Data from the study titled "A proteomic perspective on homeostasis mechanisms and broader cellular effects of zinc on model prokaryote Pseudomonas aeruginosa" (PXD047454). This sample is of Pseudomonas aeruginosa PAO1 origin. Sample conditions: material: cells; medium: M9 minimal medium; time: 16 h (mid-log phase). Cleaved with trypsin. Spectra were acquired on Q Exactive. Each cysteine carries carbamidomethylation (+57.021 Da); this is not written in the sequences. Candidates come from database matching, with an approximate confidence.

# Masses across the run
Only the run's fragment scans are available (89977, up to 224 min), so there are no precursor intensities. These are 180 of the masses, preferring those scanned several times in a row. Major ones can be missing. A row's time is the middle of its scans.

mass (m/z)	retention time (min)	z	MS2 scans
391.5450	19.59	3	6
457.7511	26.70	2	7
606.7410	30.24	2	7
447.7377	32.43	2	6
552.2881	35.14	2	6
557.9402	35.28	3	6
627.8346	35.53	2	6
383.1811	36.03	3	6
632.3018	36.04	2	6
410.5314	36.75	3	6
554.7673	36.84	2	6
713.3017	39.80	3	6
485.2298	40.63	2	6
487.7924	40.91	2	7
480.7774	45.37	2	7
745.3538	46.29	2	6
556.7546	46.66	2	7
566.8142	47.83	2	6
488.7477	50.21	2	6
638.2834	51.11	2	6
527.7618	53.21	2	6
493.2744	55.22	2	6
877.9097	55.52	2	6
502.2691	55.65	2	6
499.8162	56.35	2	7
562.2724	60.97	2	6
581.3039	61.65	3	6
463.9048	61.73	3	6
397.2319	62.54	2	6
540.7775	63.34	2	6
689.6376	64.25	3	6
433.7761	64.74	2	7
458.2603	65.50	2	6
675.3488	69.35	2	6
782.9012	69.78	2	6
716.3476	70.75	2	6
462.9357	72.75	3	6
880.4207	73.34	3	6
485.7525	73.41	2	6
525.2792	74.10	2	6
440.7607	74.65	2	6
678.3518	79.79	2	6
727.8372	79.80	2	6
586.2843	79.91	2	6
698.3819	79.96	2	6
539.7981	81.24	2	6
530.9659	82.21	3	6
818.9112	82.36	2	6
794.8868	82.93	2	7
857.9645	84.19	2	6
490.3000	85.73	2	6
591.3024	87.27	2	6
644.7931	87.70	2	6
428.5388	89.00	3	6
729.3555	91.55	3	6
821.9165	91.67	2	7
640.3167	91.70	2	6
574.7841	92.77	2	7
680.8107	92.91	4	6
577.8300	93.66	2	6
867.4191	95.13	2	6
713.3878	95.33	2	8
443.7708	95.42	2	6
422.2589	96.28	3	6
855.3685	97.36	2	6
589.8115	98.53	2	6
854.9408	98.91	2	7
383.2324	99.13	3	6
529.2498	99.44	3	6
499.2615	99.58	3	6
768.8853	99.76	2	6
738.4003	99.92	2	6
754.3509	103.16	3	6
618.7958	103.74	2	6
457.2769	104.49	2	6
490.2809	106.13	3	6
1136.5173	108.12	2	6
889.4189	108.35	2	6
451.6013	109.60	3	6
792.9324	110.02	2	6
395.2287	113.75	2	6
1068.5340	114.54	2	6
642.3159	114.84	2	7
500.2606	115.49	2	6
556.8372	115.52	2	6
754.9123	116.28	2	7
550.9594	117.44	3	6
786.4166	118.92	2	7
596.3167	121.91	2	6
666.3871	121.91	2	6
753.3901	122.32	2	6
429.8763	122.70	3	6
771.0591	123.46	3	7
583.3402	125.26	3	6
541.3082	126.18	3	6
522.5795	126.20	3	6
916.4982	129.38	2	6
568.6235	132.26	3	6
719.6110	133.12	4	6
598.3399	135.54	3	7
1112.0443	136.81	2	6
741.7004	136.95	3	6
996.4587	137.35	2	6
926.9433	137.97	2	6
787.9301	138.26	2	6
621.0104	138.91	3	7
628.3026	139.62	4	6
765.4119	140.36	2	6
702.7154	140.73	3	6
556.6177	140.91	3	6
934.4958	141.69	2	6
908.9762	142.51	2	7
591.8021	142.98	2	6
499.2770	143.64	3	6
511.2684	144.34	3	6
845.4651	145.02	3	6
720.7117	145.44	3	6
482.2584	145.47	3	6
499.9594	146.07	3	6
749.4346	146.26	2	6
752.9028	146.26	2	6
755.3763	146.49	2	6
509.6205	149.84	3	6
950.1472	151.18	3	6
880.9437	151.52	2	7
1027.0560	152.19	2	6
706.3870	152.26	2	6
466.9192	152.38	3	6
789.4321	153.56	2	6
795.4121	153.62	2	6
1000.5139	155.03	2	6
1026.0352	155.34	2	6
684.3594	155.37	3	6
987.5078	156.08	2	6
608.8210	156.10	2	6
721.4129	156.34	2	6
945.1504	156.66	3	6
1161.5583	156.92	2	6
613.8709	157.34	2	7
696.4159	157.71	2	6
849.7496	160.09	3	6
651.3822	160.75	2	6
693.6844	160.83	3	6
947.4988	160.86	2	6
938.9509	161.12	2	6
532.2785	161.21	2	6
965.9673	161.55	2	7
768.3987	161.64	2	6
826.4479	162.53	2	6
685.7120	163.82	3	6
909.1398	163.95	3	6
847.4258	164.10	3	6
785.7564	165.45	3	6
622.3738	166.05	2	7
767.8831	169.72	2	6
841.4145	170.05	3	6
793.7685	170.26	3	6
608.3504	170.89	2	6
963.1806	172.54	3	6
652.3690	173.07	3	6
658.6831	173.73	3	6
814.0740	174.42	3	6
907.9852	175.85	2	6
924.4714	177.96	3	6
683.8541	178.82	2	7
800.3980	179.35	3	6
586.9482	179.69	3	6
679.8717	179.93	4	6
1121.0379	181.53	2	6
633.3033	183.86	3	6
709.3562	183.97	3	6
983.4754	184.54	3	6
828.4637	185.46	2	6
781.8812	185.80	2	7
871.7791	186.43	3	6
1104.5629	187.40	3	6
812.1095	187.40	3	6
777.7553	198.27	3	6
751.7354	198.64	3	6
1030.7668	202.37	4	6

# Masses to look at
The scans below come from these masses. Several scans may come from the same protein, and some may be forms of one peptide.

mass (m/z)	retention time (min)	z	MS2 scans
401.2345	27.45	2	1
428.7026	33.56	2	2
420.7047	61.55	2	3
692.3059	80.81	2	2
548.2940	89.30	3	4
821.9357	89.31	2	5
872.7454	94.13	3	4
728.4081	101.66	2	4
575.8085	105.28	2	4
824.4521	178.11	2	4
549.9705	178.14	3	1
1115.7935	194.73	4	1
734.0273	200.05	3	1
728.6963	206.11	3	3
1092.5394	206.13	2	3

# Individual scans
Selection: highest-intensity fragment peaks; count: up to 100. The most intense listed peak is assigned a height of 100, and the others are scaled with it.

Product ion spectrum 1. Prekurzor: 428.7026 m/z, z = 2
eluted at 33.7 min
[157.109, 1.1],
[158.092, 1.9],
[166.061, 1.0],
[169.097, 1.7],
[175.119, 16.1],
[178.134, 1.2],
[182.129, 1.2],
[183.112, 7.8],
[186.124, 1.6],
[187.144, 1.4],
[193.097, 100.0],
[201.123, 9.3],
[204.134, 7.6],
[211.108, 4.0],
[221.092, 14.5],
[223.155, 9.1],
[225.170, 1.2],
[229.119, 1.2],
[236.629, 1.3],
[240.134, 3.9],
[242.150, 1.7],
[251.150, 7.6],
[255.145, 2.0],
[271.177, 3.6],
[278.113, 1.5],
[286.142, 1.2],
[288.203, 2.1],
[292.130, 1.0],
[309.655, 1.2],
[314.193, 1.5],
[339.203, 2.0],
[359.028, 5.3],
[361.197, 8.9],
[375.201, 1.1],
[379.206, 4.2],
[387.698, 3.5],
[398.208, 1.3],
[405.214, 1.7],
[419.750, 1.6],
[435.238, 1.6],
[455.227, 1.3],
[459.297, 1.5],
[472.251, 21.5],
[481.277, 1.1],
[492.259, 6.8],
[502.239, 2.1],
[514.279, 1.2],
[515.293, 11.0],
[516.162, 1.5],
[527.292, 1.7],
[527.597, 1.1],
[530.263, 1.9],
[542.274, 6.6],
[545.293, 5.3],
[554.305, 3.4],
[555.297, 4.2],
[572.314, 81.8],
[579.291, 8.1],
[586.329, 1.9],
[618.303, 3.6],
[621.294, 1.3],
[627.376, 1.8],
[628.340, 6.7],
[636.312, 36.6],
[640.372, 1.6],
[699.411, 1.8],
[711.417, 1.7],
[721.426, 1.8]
Peak identities:
y1 175.119
y2 288.203
y3 435.238
y4 492.259
y5 579.291
y6 636.312
b2 221.092
b3 278.113
y1-H2O 157.109
y1-NH3 158.092
y2-NH3 271.177
y5-CH4SO 515.293
y6-CH4SO 572.314
y6-H2O 618.303
y6-H2O(2+) 309.655
a2 193.097
Call: GYGSGM[Oxidation]LR 0.99
Source protein: Protein translocase subunit SecY (secY, Q9HWF5)

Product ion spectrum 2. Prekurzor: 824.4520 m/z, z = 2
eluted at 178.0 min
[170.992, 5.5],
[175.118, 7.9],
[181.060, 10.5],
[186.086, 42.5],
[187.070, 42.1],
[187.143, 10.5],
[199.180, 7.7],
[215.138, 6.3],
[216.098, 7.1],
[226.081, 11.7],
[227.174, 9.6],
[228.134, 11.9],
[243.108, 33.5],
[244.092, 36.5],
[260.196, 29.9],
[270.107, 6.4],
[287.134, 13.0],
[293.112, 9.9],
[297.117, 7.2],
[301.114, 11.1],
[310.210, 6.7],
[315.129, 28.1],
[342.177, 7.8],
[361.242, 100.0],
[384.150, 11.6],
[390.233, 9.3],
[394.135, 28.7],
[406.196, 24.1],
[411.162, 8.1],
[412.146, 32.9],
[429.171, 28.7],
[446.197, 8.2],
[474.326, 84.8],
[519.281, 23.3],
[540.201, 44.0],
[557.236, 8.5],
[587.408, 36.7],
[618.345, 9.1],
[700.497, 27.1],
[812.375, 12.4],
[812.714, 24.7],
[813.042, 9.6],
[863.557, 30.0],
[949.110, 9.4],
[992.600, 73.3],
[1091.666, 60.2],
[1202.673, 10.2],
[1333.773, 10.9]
Peak identities:
y2 260.196
y3 361.242
y4 474.326
y5 587.408
y6 700.497
y7 863.557
y8 992.600
y9 1091.666
y11 1333.773
b3 186.086
b4 315.129
b5 429.171
b6 557.236
b4-H2O 297.117
b5-H2O 411.162
b5-NH3 412.146
b6-NH3 540.201
a4 287.134
internal-GE 187.070
internal-IT-CO 187.143
internal-LI-CO 199.180
internal-IT 215.138
internal-EN-CO 216.098
internal-EN-H2O 226.081
internal-LI 227.174
internal-QV 228.134
internal-NQ 243.108
internal-EN 244.092
internal-EY 293.112
internal-GEN 301.114
internal-NQV 342.177
internal-EYL 406.196
internal-EYLI 519.281
Call: AGGENQVEYLIITLK 0.99
Source protein: Protein hcp1 (hcp1, Q9I747)

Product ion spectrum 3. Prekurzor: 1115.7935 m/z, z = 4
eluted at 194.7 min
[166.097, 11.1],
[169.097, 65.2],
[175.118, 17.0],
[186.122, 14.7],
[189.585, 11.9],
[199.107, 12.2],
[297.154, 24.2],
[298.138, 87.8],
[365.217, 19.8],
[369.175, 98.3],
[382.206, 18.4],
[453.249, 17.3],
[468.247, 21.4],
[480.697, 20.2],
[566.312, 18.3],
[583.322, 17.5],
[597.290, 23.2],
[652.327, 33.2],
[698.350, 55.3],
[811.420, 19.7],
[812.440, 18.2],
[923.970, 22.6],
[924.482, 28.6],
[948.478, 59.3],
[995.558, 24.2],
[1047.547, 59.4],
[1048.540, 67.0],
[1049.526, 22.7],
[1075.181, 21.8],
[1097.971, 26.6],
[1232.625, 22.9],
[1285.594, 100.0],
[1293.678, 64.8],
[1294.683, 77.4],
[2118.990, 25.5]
Peak identities: -
Call: not identified

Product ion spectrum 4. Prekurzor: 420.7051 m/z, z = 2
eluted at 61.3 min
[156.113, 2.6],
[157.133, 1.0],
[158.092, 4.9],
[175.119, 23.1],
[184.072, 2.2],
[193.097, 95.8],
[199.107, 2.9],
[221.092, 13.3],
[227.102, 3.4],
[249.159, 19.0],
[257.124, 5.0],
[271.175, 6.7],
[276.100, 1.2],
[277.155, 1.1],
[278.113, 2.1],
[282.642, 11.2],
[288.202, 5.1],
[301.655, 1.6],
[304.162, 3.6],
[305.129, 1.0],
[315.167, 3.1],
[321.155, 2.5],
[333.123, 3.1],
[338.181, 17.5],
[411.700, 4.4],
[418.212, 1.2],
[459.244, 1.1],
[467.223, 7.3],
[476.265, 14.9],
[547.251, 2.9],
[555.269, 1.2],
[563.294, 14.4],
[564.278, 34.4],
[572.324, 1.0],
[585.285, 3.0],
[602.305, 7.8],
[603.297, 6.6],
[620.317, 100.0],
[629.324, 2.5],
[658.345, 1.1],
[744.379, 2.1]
Compared with scan 1, the neutral mass is about 16.00 Da lighter. Recurring here: that scan's b2, b3, y1 and y2. Shifted by that mass: that scan's y4 to 476.265, y5 to 563.294, y6 to 620.317.
Peak identities:
y1 175.119
y2 288.202
y4 476.265
y5 563.294
y6 620.317
b2 221.092
b3 278.113
y1-NH3 158.092
y2-NH3 271.175
y6-H2O 602.305
y6-H2O(2+) 301.655
a2 193.097
parent-H2O(2+) 411.700
internal-SGM 276.100
internal-GSGM 333.123
Call: GYGSGMLR 0.99
Source protein: Protein translocase subunit SecY (secY, Q9HWF5)

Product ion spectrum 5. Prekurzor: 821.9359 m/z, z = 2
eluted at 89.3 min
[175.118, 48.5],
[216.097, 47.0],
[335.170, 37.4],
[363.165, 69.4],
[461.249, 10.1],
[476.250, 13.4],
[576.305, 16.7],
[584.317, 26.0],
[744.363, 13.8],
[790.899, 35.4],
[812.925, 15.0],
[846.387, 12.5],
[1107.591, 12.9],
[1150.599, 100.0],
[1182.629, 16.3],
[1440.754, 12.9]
Peak identities:
y1 175.118
y4 461.249
y7 744.363
y11(2+) 584.317
b3 216.097
b4 363.165
b5 476.250
b12 1182.629
y11-NH3 1150.599
a4 335.170
parent-H2O(2+) 812.925
Call: SGAFIPGIRPGEQSAR 0.90
Source protein: Protein translocase subunit SecY (secY, Q9HWF5)

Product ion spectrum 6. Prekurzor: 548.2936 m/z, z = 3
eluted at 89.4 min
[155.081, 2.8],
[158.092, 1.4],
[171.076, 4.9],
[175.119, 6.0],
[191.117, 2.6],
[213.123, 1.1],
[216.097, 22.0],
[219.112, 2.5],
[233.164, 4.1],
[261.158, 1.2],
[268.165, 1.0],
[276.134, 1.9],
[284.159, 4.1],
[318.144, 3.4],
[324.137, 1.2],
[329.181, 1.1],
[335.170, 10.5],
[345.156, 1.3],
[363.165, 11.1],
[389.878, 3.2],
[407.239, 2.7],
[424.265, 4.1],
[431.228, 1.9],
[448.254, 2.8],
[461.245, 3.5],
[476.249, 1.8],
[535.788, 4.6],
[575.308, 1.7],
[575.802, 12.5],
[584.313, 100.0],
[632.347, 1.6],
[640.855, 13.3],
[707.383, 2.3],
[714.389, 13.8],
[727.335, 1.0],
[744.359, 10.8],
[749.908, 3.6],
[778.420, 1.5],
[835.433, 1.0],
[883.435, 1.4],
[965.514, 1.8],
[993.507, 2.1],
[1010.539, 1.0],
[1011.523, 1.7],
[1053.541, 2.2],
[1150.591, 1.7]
Same neutral mass as scan 5, at another charge and at about the same time. Shared peaks include scan 5's b3, b4, b5, y1, y4, y7 and y11(2+).
Peak identities:
y1 175.119
y4 461.245
y7 744.359
y10(2+) 535.788
y11(2+) 584.313
y12(2+) 640.855
y13(2+) 714.389
y14(2+) 749.908
y15(2+) 778.420
b3 216.097
b4 363.165
b5 476.249
y1-NH3 158.092
y7-NH3 727.335
y8-NH3 883.435
y10-NH3 1053.541
y11-NH3 1150.591
y11-H2O(2+) 575.308
y11-NH3(2+) 575.802
y12-NH3(2+) 632.347
b4-H2O 345.156
a4 335.170
a5 448.254
internal-PG 155.081
internal-AF-CO 191.117
internal-AF 219.112
internal-FI-CO 233.164
internal-FI 261.158
internal-IPG 268.165
internal-GAF 276.134
internal-PGIR 424.265
Call: SGAFIPGIRPGEQSAR 0.99
Source protein: Protein translocase subunit SecY (secY, Q9HWF5)

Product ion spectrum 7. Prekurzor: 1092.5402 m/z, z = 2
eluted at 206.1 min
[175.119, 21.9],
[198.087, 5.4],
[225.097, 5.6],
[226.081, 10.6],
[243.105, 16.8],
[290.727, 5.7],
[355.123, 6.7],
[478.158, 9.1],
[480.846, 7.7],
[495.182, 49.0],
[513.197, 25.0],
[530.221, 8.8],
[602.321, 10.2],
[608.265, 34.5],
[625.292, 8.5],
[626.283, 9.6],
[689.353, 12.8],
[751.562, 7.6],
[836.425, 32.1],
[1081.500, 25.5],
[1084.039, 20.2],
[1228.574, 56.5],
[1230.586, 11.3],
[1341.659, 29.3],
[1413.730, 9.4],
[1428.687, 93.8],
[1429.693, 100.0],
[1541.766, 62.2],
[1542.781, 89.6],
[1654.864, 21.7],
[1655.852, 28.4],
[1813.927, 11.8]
Peak identities:
y1 175.119
y6 602.321
y7 689.353
y8 836.425
y10 1081.500
y11 1228.574
y12 1341.659
y13 1428.687
y14 1541.766
y15 1654.864
b2 243.105
b5 530.221
b2-H2O 225.097
b2-NH3 226.081
b3-NH3 355.123
b5-NH3 513.197
b6-H2O 625.292
b6-NH3 626.283
parent-NH3(2+) 1084.039
y13 M+1 1429.693
y14 M+1 1542.781
Call: QNEGTILSLFNMFSGGALER 0.99
Source protein: Protein translocase subunit SecY (secY, Q9HWF5)

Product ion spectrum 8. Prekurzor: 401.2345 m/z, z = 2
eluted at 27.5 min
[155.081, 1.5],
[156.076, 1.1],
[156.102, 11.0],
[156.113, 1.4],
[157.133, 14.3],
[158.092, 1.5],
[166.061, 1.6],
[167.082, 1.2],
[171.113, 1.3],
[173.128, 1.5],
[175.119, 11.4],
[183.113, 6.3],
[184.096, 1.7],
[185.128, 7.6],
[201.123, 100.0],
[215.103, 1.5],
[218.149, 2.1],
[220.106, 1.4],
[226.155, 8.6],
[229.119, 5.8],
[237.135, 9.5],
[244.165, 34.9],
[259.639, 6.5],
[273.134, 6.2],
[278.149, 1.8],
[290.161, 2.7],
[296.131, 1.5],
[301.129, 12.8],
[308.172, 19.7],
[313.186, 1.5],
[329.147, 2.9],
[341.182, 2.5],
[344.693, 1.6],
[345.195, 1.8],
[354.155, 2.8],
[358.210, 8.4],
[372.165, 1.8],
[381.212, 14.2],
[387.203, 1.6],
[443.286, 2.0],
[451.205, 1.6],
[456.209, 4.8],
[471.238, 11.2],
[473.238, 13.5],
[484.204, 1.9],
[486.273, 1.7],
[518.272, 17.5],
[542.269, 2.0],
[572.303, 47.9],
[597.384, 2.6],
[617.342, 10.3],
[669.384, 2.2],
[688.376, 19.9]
Peak identities:
y2 218.149
y3 381.212
y4 518.272
y4(2+) 259.639
y5 617.342
y6 688.376
y6(2+) 344.693
b2 185.128
y2-NH3 201.123
a2 157.133
internal-AV 171.113
internal-VH 237.135
internal-HY-CO 273.134
internal-HY 301.129
internal-AVH 308.172
internal-HYA 372.165
internal-AVHY 471.238
Call: IAVHYAK 0.95
Source protein: Protein translocase subunit SecY (secY, Q9HWF5)

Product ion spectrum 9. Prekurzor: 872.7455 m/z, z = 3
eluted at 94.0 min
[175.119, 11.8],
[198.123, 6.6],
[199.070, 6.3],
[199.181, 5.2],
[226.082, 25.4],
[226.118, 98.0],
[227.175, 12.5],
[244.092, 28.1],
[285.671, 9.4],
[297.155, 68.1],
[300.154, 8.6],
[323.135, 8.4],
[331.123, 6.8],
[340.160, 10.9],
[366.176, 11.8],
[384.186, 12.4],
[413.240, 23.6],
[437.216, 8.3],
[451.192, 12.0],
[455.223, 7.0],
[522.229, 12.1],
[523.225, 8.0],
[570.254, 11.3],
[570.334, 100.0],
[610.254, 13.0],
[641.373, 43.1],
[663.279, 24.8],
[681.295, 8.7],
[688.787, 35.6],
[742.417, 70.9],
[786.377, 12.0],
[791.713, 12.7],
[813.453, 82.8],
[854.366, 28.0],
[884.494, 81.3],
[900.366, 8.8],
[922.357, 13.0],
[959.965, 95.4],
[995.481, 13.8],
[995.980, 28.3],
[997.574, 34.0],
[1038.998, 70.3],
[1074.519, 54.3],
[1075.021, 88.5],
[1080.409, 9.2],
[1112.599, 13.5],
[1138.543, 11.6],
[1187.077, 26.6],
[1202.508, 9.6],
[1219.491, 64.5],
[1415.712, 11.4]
Peak identities: -
Call: not identified

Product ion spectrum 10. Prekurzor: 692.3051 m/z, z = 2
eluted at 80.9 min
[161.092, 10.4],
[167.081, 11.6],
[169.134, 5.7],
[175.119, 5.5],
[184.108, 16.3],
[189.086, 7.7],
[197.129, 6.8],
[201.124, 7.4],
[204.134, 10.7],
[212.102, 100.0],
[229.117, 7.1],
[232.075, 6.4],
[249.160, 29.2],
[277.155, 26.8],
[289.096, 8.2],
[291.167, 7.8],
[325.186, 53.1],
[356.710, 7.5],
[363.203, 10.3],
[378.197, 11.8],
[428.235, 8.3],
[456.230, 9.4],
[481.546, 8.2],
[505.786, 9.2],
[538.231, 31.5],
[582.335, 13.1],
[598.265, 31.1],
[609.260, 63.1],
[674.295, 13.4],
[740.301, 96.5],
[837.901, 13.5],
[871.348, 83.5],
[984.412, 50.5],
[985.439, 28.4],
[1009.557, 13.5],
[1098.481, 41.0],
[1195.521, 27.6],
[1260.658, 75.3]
Peak identities:
y2 204.134
y3 291.167
y4 378.197
y5 538.231
y6 609.260
y7 740.301
y8 871.348
y9 984.412
y10 1098.481
y11 1195.521
y11(2+) 598.265
b2 189.086
a2 161.092
internal-PN-CO 184.108
internal-PN 212.102
internal-AC 232.075
internal-PNL 325.186
Call: STPNLMMACSSGK 0.99
Source protein: Protein hcp1 (hcp1, Q9I747)

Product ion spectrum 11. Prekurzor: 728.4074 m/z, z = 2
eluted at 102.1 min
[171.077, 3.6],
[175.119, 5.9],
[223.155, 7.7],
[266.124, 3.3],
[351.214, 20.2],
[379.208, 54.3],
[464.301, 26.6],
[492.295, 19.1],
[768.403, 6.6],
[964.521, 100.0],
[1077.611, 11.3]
Peak identities:
y1 175.119
y7 768.403
y9 964.521
y10 1077.611
b4 379.208
b5 492.295
a4 351.214
a5 464.301
internal-GAH 266.124
Call: IGAHIPVPGINPDR 0.90
Source protein: Protein translocase subunit SecY (secY, Q9HWF5)

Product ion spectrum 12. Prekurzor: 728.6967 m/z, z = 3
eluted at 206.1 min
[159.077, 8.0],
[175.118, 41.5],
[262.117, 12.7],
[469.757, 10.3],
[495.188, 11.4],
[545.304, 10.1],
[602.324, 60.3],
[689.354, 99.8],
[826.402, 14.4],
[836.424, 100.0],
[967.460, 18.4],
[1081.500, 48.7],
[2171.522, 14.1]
The same neutral mass as scan 7, in a different charge state and at about the same time. The peaks in common include scan 7's y1, y6, y7, y8 and y10.
Peak identities:
y1 175.118
y5 545.304
y6 602.324
y7 689.354
y8 836.424
y9 967.460
y10 1081.500
internal-GT 159.077
internal-FN 262.117
Call: QNEGTILSLFNMFSGGALER 0.90
Source protein: Protein translocase subunit SecY (secY, Q9HWF5)

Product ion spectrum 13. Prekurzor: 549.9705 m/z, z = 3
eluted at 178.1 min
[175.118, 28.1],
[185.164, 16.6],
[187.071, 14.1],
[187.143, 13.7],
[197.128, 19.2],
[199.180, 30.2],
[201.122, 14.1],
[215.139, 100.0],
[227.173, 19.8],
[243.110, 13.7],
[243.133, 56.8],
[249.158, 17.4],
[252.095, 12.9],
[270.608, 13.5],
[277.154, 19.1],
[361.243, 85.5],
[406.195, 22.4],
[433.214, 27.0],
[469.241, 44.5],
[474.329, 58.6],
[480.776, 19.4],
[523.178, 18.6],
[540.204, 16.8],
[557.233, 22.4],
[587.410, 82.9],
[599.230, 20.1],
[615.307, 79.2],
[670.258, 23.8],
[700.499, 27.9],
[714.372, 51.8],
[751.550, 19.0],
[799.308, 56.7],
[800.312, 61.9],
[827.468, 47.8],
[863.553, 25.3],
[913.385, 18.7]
Same neutral mass as scan 2, in a different charge state and at about the same time. Recurring here: that scan's b6, y3, y4, y5, y6 and y7.
Peak identities:
y3 361.243
y4 474.329
y5 587.410
y6 700.499
y7 863.553
b6 557.233
b6-NH3 540.204
internal-EYL 406.195
Call: AGGENQVEYLIITLK 0.90
Source protein: Protein hcp1 (hcp1, Q9I747)

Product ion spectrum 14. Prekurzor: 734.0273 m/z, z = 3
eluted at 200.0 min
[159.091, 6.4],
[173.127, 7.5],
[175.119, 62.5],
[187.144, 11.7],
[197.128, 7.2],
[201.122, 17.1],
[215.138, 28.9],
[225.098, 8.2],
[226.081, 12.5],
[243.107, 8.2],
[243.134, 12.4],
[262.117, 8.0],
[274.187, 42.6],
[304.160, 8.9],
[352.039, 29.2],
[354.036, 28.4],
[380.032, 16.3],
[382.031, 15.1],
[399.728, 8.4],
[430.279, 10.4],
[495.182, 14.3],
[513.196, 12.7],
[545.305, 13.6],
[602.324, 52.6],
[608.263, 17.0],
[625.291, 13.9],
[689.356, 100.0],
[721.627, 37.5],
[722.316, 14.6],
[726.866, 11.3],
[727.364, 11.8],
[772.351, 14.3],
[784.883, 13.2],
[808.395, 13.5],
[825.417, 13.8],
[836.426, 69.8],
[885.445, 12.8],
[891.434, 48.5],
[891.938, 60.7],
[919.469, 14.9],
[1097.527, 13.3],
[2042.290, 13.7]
Compared with scan 12, this peptide measures about 15.99 Da heavier. Recurring here: scan 12's y1, y5, y6, y7 and y8.
Peak identities:
y1 175.119
y2 304.160
y5 545.305
y6 602.324
y7 689.356
y8 836.426
b2 243.107
b2-H2O 225.098
b2-NH3 226.081
b5-NH3 513.196
b6-H2O 625.291
b8-H2O 825.417
internal-LS-CO 173.127
internal-TI-CO 187.144
internal-TI-H2O 197.128
internal-LS 201.122
internal-TI 215.138
internal-LE 243.134
internal-FN 262.117
Call: QNEGTILSLFNM[Oxidation]FSGGALER 0.90
Source protein: Protein translocase subunit SecY (secY, Q9HWF5)

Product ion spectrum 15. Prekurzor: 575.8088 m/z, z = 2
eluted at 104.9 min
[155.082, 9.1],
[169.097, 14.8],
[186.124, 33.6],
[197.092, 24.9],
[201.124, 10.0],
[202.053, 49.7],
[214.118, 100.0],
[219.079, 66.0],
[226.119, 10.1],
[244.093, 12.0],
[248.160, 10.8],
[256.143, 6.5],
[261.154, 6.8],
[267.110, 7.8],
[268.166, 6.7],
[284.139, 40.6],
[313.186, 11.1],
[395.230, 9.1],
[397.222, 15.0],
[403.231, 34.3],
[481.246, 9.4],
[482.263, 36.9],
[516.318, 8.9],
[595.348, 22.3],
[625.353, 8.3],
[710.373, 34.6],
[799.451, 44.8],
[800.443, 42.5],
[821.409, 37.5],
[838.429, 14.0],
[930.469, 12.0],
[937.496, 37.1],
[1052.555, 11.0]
Peak identities:
y2 248.160
y3 395.230
y4 482.263
y5 595.348
y6 710.373
y7 838.429
y8 937.496
b2 214.118
b3 313.186
y7-NH3 821.409
b2-NH3 197.092
a2 186.124
internal-LS 201.124
internal-QD 244.093
Call: VNVQDLSFTK 0.99
Source protein: Protein hcp1 (hcp1, Q9I747)

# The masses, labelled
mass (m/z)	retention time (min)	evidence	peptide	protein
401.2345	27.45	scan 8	IAVHYAK	secY
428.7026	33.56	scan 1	GYGSGM[Oxidation]LR	secY
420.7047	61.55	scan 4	GYGSGMLR	secY
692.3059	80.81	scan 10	STPNLMMACSSGK	hcp1
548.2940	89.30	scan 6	SGAFIPGIRPGEQSAR	secY
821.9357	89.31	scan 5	SGAFIPGIRPGEQSAR	secY
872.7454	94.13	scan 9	unknown	-
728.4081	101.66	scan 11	IGAHIPVPGINPDR	secY
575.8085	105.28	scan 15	VNVQDLSFTK	hcp1
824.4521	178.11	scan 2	AGGENQVEYLIITLK	hcp1
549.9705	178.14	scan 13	AGGENQVEYLIITLK	hcp1
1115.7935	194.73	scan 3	unknown	-
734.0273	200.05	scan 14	QNEGTILSLFNM[Oxidation]FSGGALER	secY
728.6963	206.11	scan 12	QNEGTILSLFNMFSGGALER	secY
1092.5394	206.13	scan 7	QNEGTILSLFNMFSGGALER	secY

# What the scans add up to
- Scans 1, 4, 5, 6, 7, 8, 11, 12 and 14: 5 peptides of Protein translocase subunit SecY (secY, Q9HWF5). These scans cover residues 34-47, 54-73, 239-245, 344-359 and 435-442 of its 442 residues.
- Scans 2, 10, 13 and 15: 3 peptides of Protein hcp1 (hcp1, Q9I747). These scans cover residues 51-60, 65-77 and 89-103 of its 162 residues.